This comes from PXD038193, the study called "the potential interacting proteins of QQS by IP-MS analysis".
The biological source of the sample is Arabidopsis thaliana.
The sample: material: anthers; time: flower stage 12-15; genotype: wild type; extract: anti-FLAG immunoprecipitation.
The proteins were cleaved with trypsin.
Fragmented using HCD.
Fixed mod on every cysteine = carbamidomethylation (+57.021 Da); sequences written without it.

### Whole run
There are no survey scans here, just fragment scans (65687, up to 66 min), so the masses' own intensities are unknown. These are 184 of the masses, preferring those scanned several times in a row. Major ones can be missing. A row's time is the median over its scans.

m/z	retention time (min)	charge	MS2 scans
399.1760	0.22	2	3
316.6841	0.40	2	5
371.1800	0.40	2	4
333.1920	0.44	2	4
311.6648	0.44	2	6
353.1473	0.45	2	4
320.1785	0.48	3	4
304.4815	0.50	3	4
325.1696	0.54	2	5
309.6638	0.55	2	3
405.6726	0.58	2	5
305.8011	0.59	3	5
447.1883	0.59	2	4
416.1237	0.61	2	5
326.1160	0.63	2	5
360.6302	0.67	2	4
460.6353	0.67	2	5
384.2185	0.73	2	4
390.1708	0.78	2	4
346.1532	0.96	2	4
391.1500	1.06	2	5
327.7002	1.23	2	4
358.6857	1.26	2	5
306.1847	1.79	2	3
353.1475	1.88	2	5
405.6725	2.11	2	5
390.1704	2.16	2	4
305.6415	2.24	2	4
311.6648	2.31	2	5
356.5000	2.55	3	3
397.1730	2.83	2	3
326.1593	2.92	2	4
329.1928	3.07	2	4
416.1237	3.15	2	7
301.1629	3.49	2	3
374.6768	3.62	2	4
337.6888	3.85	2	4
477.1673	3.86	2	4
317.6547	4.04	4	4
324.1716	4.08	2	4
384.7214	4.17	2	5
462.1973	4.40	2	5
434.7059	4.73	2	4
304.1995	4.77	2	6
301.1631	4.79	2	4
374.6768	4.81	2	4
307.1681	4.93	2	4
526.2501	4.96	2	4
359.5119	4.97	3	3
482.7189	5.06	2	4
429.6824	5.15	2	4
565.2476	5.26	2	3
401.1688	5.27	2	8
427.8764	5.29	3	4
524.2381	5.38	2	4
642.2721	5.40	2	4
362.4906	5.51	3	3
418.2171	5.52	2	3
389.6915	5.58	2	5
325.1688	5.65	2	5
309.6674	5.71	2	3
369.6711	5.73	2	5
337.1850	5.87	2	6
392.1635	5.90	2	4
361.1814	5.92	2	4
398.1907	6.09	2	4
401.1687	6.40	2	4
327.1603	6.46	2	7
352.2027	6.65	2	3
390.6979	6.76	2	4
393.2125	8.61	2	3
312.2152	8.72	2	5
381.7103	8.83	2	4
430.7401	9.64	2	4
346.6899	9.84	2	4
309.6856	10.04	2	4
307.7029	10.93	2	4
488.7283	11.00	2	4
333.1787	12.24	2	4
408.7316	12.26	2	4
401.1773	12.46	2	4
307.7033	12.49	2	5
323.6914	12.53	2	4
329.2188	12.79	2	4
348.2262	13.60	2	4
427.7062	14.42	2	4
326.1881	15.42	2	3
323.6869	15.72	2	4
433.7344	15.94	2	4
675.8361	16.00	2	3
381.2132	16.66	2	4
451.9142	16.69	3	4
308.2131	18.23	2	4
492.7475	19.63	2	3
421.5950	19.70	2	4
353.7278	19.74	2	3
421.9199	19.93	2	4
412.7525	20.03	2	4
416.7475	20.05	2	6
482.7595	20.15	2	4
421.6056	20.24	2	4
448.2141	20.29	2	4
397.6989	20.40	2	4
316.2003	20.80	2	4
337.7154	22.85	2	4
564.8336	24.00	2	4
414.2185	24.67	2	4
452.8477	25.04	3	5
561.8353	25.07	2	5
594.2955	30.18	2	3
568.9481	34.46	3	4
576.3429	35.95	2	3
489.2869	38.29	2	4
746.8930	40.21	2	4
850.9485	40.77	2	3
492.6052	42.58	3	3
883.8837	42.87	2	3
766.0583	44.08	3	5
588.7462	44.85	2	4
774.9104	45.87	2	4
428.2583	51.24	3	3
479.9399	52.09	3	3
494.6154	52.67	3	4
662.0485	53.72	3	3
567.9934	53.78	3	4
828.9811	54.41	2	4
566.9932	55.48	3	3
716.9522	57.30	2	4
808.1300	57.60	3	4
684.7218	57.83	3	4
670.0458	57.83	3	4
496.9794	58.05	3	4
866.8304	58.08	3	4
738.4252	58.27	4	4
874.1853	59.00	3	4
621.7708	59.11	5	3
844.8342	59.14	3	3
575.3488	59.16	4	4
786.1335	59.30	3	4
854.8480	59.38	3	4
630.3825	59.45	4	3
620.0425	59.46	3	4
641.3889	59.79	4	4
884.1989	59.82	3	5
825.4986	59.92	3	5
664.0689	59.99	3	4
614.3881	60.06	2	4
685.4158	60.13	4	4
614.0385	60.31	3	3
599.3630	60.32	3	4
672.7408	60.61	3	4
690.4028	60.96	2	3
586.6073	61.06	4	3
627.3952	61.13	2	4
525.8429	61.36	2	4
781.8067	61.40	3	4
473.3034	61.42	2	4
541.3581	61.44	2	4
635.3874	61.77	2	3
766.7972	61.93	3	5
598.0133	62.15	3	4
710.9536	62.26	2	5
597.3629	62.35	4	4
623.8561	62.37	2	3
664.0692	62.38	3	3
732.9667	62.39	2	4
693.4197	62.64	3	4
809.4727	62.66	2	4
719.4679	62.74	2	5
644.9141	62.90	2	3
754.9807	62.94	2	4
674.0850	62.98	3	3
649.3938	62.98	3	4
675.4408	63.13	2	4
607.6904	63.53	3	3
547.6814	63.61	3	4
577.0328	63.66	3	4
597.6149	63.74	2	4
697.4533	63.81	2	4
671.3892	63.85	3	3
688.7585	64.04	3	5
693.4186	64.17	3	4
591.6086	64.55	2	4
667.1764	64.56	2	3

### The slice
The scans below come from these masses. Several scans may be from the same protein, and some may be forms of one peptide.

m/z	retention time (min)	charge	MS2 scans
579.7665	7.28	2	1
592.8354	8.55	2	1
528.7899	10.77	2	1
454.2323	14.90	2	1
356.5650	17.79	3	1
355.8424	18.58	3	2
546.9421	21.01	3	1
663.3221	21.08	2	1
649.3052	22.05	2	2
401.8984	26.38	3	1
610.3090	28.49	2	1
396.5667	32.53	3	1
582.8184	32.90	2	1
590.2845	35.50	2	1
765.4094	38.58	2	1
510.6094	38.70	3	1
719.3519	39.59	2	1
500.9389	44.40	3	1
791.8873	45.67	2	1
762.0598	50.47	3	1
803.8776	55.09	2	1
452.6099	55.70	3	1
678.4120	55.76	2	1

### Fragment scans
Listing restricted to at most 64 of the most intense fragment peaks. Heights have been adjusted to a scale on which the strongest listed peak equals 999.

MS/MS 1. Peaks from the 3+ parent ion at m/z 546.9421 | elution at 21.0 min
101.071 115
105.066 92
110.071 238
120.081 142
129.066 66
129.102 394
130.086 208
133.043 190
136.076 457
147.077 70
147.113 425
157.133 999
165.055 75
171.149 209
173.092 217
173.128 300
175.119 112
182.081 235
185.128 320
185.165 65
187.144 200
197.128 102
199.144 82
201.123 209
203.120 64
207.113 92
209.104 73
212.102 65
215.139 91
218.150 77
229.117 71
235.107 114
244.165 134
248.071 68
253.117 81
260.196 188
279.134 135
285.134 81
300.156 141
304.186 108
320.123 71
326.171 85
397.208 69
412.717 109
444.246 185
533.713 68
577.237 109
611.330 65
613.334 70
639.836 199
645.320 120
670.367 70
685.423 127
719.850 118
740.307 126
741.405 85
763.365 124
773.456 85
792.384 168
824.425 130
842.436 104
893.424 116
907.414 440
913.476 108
Leading candidate: LSCGTGGMHHDLLLK (0.99)
Peak labels:
147.113 → y1
260.196 → y2
187.144 → y3^2+
611.330 → y11^2+
639.836 → y12^2+
719.850 → y13^2+
763.365 → y14^2+
201.123 → b2
129.102 → y1-H2O
130.086 → y1-NH3
173.128 → a2
110.071 → immonium H
133.043 → immonium C(cam)
Another precursor seems to contribute: AIDFSNPEAK, 2+, precursor 546.27. Ions: b2 185.128, y2 218.150, b3 300.156, y4 444.246, y6 645.320, y7 792.384, y8 907.414

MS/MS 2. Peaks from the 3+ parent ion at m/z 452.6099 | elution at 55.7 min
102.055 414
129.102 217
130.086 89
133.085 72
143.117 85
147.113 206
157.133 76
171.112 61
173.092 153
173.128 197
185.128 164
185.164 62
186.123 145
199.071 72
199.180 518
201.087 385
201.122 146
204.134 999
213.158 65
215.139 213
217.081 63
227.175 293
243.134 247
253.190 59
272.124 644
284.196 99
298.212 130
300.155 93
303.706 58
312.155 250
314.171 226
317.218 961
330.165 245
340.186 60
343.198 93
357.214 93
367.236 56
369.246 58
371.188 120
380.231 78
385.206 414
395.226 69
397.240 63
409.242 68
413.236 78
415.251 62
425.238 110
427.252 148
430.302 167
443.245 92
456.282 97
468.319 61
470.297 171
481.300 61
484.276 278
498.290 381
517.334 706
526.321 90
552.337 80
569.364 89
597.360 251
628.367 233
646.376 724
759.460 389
Leading candidate: LLAEAVLESIIGK (0.99)
Peak labels:
147.113 → y1
204.134 → y2
317.218 → y3
430.302 → y4
517.334 → y5
646.376 → y6
759.460 → y7
380.231 → y7^2+
227.175 → b2
298.212 → b3
427.252 → b4
498.290 → b5
597.360 → b6
129.102 → y1-H2O
130.086 → y1-NH3
186.123 → y2-H2O
628.367 → y6-H2O
456.282 → y9-H2O^2+
409.242 → b4-H2O
199.180 → a2
470.297 → a5
569.364 → a6
143.117 → int AV-CO
157.133 → int LA-CO
171.112 → int AV
173.092 → int AE-CO
173.128 → int SI-CO
185.128 → int LA
185.164 → int VL-CO
199.071 → int ES-H2O
201.087 → int AE
201.122 → int SI
213.158 → int VL
215.139 → int LE-CO
217.081 → int ES
243.134 → int LE
272.124 → int AEA
284.196 → int AVL
300.155 → int EAV
312.155 → int LES-H2O
314.171 → int LAE
330.165 → int LES
385.206 → int LAEA
413.236 → int EAVL
102.055 → immonium E

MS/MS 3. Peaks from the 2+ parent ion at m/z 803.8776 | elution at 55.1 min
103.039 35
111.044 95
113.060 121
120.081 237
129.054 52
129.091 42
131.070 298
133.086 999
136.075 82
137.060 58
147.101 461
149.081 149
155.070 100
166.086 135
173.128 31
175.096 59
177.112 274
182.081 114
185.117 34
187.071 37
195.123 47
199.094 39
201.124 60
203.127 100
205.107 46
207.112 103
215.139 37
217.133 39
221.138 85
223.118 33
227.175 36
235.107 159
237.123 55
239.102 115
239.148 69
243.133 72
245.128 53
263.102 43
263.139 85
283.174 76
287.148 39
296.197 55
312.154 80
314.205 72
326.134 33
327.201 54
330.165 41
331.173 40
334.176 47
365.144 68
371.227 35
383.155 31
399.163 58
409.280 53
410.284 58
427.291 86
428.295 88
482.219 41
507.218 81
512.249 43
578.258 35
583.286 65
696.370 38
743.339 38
Leading candidate: SFVTTDVNPFFDAF (0.60)
Peak labels:
166.086 → y1
237.123 → y2
743.339 → y6
235.107 → b2
334.176 → b3
207.112 → a2
120.081 → immonium F

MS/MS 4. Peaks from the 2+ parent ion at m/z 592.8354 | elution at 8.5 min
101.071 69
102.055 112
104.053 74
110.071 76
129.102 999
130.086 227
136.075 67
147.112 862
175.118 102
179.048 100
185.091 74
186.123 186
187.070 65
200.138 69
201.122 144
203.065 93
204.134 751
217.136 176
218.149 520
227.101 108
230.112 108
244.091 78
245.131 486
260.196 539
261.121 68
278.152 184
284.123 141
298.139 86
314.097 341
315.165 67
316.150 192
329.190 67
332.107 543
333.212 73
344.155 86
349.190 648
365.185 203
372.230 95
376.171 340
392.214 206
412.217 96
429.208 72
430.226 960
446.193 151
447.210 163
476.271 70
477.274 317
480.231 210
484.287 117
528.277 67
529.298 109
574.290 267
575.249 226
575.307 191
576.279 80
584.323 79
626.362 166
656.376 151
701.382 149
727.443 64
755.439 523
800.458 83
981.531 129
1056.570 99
Leading candidate: KGAQVTAVPEGK (0.99)
Peak labels:
147.112 → y1
204.134 → y2
430.226 → y4
529.298 → y5
701.382 → y7
800.458 → y8
1056.570 → y11
186.123 → b2
484.287 → b5
656.376 → b7
755.439 → b8
981.531 → b10
129.102 → y1-H2O
130.086 → y1-NH3
315.165 → y3-H2O
316.150 → y3-NH3
412.217 → y4-H2O
392.214 → y8-NH3^2+
727.443 → a8
584.323 → parent-NH3^2+
284.123 → int PEG
101.071 → immonium Q
102.055 → immonium E

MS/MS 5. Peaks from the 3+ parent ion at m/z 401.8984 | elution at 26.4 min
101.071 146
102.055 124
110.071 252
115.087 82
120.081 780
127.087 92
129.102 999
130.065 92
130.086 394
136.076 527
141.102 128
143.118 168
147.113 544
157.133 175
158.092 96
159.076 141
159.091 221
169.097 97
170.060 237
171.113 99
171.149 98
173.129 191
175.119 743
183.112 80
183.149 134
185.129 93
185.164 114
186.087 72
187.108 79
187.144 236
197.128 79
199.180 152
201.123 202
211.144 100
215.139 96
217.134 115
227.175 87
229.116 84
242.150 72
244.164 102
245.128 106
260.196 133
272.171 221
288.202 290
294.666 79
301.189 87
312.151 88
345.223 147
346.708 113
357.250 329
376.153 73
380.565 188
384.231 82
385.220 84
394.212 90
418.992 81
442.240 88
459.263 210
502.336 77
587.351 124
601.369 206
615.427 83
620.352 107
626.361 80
Leading candidate: M[Oxidation]EVVKPFPLK (0.99)
Peak labels:
147.113 → y1
260.196 → y2
357.250 → y3
601.369 → y5
301.189 → y5^2+
376.153 → b3
129.102 → y1-H2O
130.086 → y1-NH3
380.565 → parent-CH4SO^3+
102.055 → immonium E
120.081 → immonium F

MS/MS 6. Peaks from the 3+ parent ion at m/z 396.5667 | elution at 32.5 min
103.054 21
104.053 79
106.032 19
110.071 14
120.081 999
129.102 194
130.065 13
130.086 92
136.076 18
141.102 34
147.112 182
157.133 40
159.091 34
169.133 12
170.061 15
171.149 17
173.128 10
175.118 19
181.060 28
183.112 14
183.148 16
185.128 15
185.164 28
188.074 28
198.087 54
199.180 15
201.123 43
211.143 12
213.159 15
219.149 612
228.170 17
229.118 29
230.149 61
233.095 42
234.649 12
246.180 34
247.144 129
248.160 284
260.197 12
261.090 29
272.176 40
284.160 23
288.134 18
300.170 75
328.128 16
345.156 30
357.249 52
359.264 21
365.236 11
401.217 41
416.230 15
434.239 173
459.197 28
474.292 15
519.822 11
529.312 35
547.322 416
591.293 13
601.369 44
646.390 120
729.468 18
Relative to scan 5, the neutral mass is about 16.00 Da lighter. The peaks in common include scan 5's y1, y2, y3 and y5.
Leading candidate: MEVVKPFPLK (0.99)
Peak labels:
147.112 → y1
260.197 → y2
357.249 → y3
601.369 → y5
729.468 → y6
365.236 → y6^2+
261.090 → b2
129.102 → y1-H2O
130.086 → y1-NH3
519.822 → y9-H2O^2+
233.095 → a2
104.053 → immonium M
120.081 → immonium F

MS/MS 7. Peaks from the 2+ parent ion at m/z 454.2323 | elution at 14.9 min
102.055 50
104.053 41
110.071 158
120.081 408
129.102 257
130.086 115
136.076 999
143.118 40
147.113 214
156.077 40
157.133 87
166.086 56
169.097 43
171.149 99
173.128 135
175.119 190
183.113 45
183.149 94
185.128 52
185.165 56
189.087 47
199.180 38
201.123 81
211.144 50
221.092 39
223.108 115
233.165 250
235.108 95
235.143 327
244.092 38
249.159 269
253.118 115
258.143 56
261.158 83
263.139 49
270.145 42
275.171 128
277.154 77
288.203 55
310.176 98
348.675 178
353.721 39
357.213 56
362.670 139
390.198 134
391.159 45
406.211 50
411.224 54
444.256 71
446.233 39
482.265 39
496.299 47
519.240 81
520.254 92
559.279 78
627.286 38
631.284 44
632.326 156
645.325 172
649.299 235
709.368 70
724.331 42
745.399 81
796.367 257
Leading candidate: YVYATYK (0.98)
Peak labels:
147.113 → y1
310.176 → y2
411.224 → y3
482.265 → y4
645.325 → y5
263.139 → b2
129.102 → y1-H2O
130.086 → y1-NH3
235.143 → a2
136.076 → immonium Y

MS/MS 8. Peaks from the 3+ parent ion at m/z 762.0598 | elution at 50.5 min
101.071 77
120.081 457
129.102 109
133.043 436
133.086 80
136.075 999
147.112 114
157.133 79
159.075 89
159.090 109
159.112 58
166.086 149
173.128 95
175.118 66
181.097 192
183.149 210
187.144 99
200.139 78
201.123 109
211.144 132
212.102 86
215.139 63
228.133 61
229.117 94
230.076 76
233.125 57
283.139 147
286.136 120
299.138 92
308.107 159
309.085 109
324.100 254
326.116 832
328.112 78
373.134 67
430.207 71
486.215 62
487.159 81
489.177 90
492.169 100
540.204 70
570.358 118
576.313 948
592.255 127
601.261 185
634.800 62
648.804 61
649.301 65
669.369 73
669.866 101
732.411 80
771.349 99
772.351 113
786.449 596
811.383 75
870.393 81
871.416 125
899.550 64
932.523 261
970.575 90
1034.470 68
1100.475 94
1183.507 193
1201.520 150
Leading candidate: VPEVQEESSDTIALPIPGQFK (0.90)
Peak labels:
147.112 → y1
576.313 → y5
786.449 → y7
970.575 → y9
811.383 → b7
1100.475 → b10
1201.520 → b11
129.102 → y1-H2O
1183.507 → b11-H2O
283.139 → int PGQ
430.207 → int PGQF
101.071 → immonium Q
120.081 → immonium F

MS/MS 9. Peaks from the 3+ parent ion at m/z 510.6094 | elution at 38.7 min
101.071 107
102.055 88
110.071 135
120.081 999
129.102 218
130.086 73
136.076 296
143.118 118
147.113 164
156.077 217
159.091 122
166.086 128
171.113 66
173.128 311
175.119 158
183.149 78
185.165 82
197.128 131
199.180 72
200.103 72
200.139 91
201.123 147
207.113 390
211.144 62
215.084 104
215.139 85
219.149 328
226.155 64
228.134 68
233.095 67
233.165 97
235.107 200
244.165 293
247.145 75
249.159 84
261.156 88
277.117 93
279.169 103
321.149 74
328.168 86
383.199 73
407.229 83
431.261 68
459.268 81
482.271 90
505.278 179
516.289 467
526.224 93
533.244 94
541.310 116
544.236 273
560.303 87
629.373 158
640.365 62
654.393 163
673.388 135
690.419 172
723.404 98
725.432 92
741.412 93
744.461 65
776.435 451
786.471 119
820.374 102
Leading candidate: SPASSNPLFLGGAGVR (0.90)
Peak labels:
175.119 → y1
459.268 → y5
516.289 → y6
629.373 → y7
776.435 → y8
544.236 → b6
526.224 → b6-H2O
228.134 → a3
120.081 → immonium F
Another precursor seems to contribute: KPTEIATVGLLYPK, 3+, precursor 510.64. Ions: y1 147.113, b2 226.155, y2 244.165, y3 407.229, b6 640.365, y6 690.419, b7 741.412

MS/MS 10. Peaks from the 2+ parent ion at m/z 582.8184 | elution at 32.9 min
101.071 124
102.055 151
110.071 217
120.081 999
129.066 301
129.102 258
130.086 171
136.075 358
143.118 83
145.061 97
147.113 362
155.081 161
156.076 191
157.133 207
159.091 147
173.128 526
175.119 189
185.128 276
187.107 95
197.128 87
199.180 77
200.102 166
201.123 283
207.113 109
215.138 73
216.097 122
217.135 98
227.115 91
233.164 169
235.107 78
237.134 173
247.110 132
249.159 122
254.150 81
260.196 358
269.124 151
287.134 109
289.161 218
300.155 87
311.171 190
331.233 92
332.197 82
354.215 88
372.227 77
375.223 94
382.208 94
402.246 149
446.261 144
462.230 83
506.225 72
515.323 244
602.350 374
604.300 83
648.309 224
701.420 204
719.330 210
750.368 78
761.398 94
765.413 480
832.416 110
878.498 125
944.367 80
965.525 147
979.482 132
Leading candidate: AGASLYGVADLK (0.99)
Peak labels:
147.113 → y1
260.196 → y2
375.223 → y3
446.261 → y4
602.350 → y6
765.413 → y7
878.498 → y8
965.525 → y9
129.066 → b2
200.102 → b3
287.134 → b4
129.102 → y1-H2O
130.086 → y1-NH3
269.124 → b4-H2O
382.208 → b5-H2O
101.071 → a2
216.097 → int GAS
300.155 → int ADL
136.075 → immonium Y

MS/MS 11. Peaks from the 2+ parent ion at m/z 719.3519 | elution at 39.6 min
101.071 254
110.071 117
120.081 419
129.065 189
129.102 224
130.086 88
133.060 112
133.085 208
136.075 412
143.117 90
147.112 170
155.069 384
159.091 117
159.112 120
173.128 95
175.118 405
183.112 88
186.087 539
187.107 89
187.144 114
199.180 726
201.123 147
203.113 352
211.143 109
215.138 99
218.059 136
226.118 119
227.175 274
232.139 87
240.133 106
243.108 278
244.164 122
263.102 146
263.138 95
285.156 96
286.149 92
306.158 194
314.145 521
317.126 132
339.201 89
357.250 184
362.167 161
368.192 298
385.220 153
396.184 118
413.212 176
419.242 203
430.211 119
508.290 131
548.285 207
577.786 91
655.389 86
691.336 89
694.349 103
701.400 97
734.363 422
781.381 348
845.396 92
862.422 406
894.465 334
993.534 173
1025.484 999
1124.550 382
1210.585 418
Leading candidate: AGGQVYQWEIMR (0.99)
Peak labels:
175.118 → y1
306.158 → y2
419.242 → y3
548.285 → y4
734.363 → y5
862.422 → y6
1025.484 → y7
1124.550 → y8
129.065 → b2
186.087 → b3
314.145 → b4
413.212 → b5
845.396 → y6-NH3
396.184 → b5-NH3
101.071 → a2
286.149 → a4
385.220 → a5
243.108 → int GGQ
263.138 → int VY
285.156 → int GQV
136.075 → immonium Y
159.091 → immonium W

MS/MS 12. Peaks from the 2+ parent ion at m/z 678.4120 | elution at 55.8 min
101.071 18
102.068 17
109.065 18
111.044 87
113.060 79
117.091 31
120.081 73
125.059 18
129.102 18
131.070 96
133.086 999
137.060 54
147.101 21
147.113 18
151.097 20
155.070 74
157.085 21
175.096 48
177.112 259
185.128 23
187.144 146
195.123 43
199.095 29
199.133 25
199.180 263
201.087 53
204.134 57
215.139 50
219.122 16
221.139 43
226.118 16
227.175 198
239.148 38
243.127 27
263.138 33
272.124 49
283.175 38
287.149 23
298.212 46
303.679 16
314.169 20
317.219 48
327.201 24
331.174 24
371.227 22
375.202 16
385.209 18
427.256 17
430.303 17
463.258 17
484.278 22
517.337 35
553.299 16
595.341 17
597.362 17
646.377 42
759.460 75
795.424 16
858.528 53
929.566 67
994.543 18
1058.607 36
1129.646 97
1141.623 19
The same neutral mass as scan 2, in a different charge state and at about the same time. The peaks in common include scan 2's b6, y1, y2, y3, y4, y5, y6 and y7.
Leading candidate: LLAEAVLESIIGK (0.99)
Peak labels:
147.113 → y1
204.134 → y2
317.219 → y3
430.303 → y4
517.337 → y5
646.377 → y6
759.460 → y7
858.528 → y8
929.566 → y9
1058.607 → y10
1129.646 → y11
227.175 → b2
298.212 → b3
427.256 → b4
597.362 → b6
129.102 → y1-H2O
371.227 → y7-H2O^2+
199.180 → a2
272.124 → int AEA
314.169 → int LAE
385.209 → int LAEA

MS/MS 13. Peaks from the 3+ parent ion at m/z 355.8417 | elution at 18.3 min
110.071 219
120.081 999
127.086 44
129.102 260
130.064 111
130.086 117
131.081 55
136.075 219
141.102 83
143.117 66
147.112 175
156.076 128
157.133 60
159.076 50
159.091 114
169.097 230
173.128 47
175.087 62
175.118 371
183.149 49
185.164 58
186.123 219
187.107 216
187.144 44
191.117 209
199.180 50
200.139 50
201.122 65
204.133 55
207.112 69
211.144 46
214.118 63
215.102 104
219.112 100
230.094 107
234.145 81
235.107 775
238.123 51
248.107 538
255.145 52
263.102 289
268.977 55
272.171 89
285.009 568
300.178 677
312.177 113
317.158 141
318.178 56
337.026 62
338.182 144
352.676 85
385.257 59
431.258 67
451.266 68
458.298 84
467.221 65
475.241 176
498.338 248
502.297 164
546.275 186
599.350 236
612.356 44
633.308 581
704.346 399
Leading candidate: VDFASAYHR (0.99)
Peak labels:
175.118 → y1
312.177 → y2
475.241 → y3
238.123 → y3^2+
546.275 → y4
633.308 → y5
317.158 → y5^2+
704.346 → y6
352.676 → y6^2+
215.102 → b2
187.107 → a2
110.071 → immonium H
120.081 → immonium F
136.075 → immonium Y

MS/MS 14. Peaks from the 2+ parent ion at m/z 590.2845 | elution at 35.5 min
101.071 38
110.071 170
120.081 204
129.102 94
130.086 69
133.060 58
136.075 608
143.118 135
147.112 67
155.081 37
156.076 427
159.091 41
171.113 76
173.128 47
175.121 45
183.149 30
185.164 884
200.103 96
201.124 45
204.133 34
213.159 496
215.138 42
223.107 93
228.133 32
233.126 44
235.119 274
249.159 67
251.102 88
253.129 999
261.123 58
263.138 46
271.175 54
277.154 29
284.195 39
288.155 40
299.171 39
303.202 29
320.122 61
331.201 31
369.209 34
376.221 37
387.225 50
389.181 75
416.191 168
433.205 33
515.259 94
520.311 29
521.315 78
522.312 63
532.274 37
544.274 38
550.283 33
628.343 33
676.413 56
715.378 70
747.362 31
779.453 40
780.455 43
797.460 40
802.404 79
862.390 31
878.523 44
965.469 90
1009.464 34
Leading candidate: GIFDDLNTER (0.90)
Peak labels:
175.121 → y1
747.362 → y6
862.390 → y7
1009.464 → y8
171.113 → b2
433.205 → b4
143.118 → a2
120.081 → immonium F

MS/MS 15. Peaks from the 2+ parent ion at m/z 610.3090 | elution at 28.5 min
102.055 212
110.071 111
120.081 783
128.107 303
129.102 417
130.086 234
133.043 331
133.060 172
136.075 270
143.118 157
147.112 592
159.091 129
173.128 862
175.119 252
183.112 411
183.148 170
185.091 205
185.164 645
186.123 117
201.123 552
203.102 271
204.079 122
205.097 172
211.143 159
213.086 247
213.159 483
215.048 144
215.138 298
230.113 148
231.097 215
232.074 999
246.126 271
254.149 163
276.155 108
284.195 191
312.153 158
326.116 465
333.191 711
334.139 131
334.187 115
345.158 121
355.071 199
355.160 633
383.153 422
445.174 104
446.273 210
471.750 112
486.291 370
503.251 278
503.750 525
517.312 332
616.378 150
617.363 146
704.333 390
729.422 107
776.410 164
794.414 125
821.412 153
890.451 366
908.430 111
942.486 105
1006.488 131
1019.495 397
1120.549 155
Leading candidate: VTENCVAIWK (0.99)
Peak labels:
147.112 → y1
333.191 → y2
446.273 → y3
517.312 → y4
616.378 → y5
776.410 → y6
890.451 → y7
1019.495 → y8
1120.549 → y9
201.123 → b2
129.102 → y1-H2O
130.086 → y1-NH3
183.112 → b2-H2O
312.153 → b3-H2O
173.128 → a2
284.195 → int VAI
102.055 → immonium E
133.043 → immonium C(cam)
159.091 → immonium W

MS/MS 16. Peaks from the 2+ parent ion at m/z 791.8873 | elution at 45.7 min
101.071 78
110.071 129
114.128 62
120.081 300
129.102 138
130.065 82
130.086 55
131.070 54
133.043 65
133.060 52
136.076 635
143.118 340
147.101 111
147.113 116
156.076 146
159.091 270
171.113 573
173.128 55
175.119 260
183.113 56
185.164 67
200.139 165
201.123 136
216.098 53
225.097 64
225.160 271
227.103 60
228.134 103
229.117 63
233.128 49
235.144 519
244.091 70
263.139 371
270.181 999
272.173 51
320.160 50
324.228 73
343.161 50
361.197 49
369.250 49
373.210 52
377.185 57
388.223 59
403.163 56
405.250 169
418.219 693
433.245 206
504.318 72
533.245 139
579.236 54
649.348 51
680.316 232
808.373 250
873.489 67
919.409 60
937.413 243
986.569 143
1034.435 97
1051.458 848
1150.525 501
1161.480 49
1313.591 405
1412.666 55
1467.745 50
Leading candidate: GLVYVNEQFDGWR (0.99)
Peak labels:
175.119 → y1
361.197 → y2
418.219 → y3
533.245 → y4
680.316 → y5
808.373 → y6
937.413 → y7
1051.458 → y8
1150.525 → y9
1313.591 → y10
1412.666 → y11
171.113 → b2
270.181 → b3
433.245 → b4
919.409 → y7-H2O
1034.435 → y8-NH3
143.118 → a2
405.250 → a4
216.098 → int NE-CO
235.144 → int VY-CO
244.091 → int NE
263.139 → int VY
343.161 → int VNE
377.185 → int YVN
101.071 → immonium Q
120.081 → immonium F
136.076 → immonium Y
159.091 → immonium W

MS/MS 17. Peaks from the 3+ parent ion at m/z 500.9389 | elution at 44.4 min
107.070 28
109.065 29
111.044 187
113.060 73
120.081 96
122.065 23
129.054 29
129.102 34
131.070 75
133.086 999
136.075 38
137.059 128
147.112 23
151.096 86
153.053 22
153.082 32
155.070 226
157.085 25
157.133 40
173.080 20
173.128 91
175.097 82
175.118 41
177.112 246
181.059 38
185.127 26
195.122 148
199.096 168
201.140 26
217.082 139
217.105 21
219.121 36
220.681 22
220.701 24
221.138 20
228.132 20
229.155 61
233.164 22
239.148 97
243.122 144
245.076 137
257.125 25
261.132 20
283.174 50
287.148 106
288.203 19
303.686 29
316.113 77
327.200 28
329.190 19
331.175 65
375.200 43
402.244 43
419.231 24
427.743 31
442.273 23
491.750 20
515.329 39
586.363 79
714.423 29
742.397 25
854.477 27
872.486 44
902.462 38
Leading candidate: DEAISIGTQALNLR (0.90)
Peak labels:
175.118 → y1
288.203 → y2
402.244 → y3
515.329 → y4
586.363 → y5
714.423 → y6
872.486 → y8
245.076 → b2
316.113 → b3
854.477 → y8-H2O
427.743 → y8-H2O^2+
217.082 → a2

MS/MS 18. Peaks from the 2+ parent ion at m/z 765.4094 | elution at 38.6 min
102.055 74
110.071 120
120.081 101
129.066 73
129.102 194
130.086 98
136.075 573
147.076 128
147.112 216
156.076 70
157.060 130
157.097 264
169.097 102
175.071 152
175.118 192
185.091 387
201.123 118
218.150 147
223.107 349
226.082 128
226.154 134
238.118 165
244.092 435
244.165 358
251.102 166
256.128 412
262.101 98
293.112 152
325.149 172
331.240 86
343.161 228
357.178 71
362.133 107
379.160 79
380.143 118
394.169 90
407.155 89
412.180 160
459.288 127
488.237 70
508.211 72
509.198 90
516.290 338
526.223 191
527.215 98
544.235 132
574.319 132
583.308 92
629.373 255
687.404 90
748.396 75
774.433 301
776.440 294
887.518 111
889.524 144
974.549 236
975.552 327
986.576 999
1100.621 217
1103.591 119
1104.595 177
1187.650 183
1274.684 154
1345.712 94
Same neutral mass as scan 9, at another charge and at about the same time. Shared peaks include that scan's b6, y1, y6, y7 and y8.
Leading candidate: SPASSNPLFLGGAGVR (0.99)
Peak labels:
175.118 → y1
516.290 → y6
629.373 → y7
776.440 → y8
889.524 → y9
986.576 → y10
1100.621 → y11
1187.650 → y12
1274.684 → y13
1345.712 → y14
185.091 → b2
256.128 → b3
343.161 → b4
544.235 → b6
238.118 → b3-H2O
325.149 → b4-H2O
412.180 → b5-H2O
526.223 → b6-H2O
157.097 → a2
129.066 → int GA
147.076 → int SS-CO
157.060 → int SS-H2O
169.097 → int PA
175.071 → int SS
120.081 → immonium F

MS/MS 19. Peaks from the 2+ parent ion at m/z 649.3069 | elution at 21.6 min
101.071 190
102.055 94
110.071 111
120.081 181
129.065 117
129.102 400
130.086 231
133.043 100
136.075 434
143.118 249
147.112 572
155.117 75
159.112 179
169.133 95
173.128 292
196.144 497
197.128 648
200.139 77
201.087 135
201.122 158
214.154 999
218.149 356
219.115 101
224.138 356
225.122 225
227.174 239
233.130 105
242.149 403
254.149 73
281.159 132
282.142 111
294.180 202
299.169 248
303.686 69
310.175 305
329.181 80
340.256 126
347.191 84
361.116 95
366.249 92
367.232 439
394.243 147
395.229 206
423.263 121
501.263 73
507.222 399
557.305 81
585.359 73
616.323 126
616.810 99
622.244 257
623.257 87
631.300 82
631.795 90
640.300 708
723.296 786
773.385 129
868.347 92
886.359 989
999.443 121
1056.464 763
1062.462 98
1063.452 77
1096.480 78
Leading candidate: QLGLYTDCEAK (0.99)
Peak labels:
147.112 → y1
218.149 → y2
347.191 → y3
507.222 → y4
622.244 → y5
723.296 → y6
886.359 → y7
999.443 → y8
1056.464 → y9
242.149 → b2
299.169 → b3
129.102 → y1-H2O
130.086 → y1-NH3
200.139 → y2-H2O
201.122 → y2-NH3
329.181 → y3-H2O
868.347 → y7-H2O
224.138 → b2-H2O
225.122 → b2-NH3
281.159 → b3-H2O
282.142 → b3-NH3
394.243 → b4-H2O
395.229 → b4-NH3
557.305 → b5-H2O
773.385 → b7-H2O
1062.462 → b9-H2O
101.071 → a1
214.154 → a2
640.300 → parent-H2O^2+
201.087 → int EA
361.116 → int CEA
102.055 → immonium E
133.043 → immonium C(cam)
136.075 → immonium Y

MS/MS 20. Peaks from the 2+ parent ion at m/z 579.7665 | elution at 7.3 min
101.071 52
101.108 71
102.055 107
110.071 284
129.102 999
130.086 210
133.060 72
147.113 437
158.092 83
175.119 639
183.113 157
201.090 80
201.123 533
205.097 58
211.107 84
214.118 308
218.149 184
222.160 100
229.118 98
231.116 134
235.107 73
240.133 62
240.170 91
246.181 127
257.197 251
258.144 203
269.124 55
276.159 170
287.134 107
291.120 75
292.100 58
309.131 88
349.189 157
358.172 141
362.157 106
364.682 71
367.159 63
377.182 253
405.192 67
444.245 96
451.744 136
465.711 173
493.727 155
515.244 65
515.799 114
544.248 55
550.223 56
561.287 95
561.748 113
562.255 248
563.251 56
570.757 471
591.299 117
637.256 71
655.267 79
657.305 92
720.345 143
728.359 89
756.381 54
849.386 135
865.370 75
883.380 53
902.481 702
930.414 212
Leading candidate: EVSDHSVEEK (0.99)
Peak labels:
147.113 → y1
276.159 → y2
405.192 → y3
591.299 → y5
728.359 → y6
364.682 → y6^2+
930.414 → y8
465.711 → y8^2+
515.244 → y9^2+
229.118 → b2
655.267 → b6
883.380 → b8
129.102 → y1-H2O
130.086 → y1-NH3
258.144 → y2-H2O
211.107 → b2-H2O
550.223 → b5-H2O
637.256 → b6-H2O
865.370 → b8-H2O
102.055 → a1
201.123 → a2
570.757 → parent-H2O^2+
101.108 → immonium K
110.071 → immonium H

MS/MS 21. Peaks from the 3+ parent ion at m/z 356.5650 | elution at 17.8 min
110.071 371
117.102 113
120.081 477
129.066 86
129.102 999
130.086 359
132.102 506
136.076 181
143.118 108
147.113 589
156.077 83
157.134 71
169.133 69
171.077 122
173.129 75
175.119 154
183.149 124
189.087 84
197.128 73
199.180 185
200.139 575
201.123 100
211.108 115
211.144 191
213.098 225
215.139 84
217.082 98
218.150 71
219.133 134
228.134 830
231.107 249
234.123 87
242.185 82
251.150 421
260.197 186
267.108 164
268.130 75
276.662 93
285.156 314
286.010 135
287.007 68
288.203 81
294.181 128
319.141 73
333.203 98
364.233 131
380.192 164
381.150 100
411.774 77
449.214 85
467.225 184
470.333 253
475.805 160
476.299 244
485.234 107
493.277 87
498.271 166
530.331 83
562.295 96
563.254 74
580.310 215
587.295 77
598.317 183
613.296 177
Leading candidate: VQEIKPIIK (0.98)
Peak labels:
147.113 → y1
260.197 → y2
470.333 → y4
228.134 → b2
129.102 → y1-H2O
130.086 → y1-NH3
242.185 → y2-H2O
411.774 → y7-H2O^2+
475.805 → y8-H2O^2+
476.299 → y8-NH3^2+
211.108 → b2-NH3
200.139 → a2

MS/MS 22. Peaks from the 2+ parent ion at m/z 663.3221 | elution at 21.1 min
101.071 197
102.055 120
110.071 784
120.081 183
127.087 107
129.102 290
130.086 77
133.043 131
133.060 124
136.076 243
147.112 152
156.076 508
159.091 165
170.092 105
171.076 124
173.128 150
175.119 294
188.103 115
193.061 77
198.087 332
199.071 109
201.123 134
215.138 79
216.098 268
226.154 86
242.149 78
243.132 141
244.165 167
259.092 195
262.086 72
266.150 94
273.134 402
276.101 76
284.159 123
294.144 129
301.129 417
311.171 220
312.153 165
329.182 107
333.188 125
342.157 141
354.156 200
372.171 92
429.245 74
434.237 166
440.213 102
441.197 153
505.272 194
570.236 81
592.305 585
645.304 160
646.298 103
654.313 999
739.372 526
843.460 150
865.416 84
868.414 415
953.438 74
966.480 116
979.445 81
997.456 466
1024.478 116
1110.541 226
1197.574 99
Leading candidate: QSIEEFSATGTR (0.99)
Peak labels:
175.119 → y1
333.188 → y3
434.237 → y4
505.272 → y5
592.305 → y6
739.372 → y7
868.414 → y8
997.456 → y9
1110.541 → y10
1197.574 → y11
216.098 → b2
329.182 → b3
979.445 → y9-H2O
198.087 → b2-H2O
199.071 → b2-NH3
311.171 → b3-H2O
312.153 → b3-NH3
440.213 → b4-H2O
441.197 → b4-NH3
570.236 → b5-NH3
101.071 → a1
188.103 → a2
654.313 → parent-H2O^2+
173.128 → int SI-CO
201.123 → int SI
215.138 → int IE-CO
243.132 → int IE
259.092 → int EE
102.055 → immonium E
120.081 → immonium F

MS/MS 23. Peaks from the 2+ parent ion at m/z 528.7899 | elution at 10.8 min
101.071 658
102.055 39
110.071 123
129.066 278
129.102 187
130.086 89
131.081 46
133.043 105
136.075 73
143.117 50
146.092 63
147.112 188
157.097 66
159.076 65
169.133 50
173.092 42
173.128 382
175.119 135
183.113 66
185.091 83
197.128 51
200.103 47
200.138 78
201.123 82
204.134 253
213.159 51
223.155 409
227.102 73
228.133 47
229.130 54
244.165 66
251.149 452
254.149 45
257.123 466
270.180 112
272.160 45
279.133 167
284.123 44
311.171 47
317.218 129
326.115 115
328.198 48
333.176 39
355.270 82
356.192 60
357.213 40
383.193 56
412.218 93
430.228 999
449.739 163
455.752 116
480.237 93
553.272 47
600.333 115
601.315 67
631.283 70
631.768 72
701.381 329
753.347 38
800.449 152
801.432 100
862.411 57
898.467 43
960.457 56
Relative to scan 4, this peptide measures about 128.09 Da lighter. Recurring here: that scan's y1, y2, y4, y7 and y8. Moved by the same mass: that scan's b5 to 356.192 (b4 here).
Leading candidate: GAQVTAVPEGK (0.99)
Peak labels:
147.112 → y1
204.134 → y2
333.176 → y3
430.228 → y4
600.333 → y6
701.381 → y7
800.449 → y8
129.066 → b2
257.123 → b3
356.192 → b4
129.102 → y1-H2O
130.086 → y1-NH3
412.218 → y4-H2O
455.752 → y9-H2O^2+
101.071 → a2
229.130 → a3
328.198 → a4
169.133 → int VP-CO
173.092 → int TA
173.128 → int VT-CO
183.113 → int VT-H2O
197.128 → int VP
200.103 → int AQ
200.138 → int QV-CO
201.123 → int VT
227.102 → int PE
228.133 → int QV
254.149 → int VTA-H2O
272.160 → int VTA
284.123 → int PEG
383.193 → int VPEG
102.055 → immonium E

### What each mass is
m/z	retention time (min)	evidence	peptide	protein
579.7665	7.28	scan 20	EVSDHSVEEK	CHI1
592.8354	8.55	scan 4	KGAQVTAVPEGK	At1g09620
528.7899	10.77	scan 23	GAQVTAVPEGK	At1g09620
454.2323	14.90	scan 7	YVYATYK	ATAB2
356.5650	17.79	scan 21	VQEIKPIIK	At1g09620
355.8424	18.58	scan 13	VDFASAYHR	At1g09620
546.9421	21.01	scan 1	LSCGTGGMHHDLLLK	At1g09620
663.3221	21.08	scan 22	QSIEEFSATGTR	At1g09620
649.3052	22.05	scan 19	QLGLYTDCEAK	CHI1
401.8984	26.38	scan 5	M[Oxidation]EVVKPFPLK	At1g09620
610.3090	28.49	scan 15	VTENCVAIWK	CHI1
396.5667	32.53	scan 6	MEVVKPFPLK	At1g09620
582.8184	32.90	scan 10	AGASLYGVADLK	MAB16.20
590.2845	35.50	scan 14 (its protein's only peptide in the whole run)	GIFDDLNTER	FAR1 (rests on one peptide)
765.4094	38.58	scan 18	SPASSNPLFLGGAGVR	CHI1
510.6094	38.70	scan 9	SPASSNPLFLGGAGVR	CHI1
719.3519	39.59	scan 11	AGGQVYQWEIMR	At1g09620
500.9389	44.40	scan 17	DEAISIGTQALNLR	At1g09620
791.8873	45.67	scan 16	GLVYVNEQFDGWR	At1g09620
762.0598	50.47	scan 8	VPEVQEESSDTIALPIPGQFK	At1g09620
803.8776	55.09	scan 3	SFVTTDVNPFFDAF (uncertain)	At1g09620, if the peptide is right
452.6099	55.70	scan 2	LLAEAVLESIIGK	CHI1
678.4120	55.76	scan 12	LLAEAVLESIIGK	CHI1

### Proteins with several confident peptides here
- Scans 1, 4, 5, 6, 8, 11, 13, 16, 17, 21, 22 and 23: 11 peptides of Leucine--tRNA ligase, cytoplasmic (At1g09620, F4I116). These scans cover residues 70-78, 125-145, 155-166, 273-282, 490-498, 728-739, 836-850, 927-938, 941-953 and 1008-1021 of its 1091 residues. Scan 3 may belong here too.
- Scans 2, 9, 12, 15, 18, 19 and 20: 5 peptides of Chalcone--flavanone isomerase 1 (CHI1, P41088). These scans cover residues 32-47, 121-141, 193-205 and 232-241 of its 246 residues.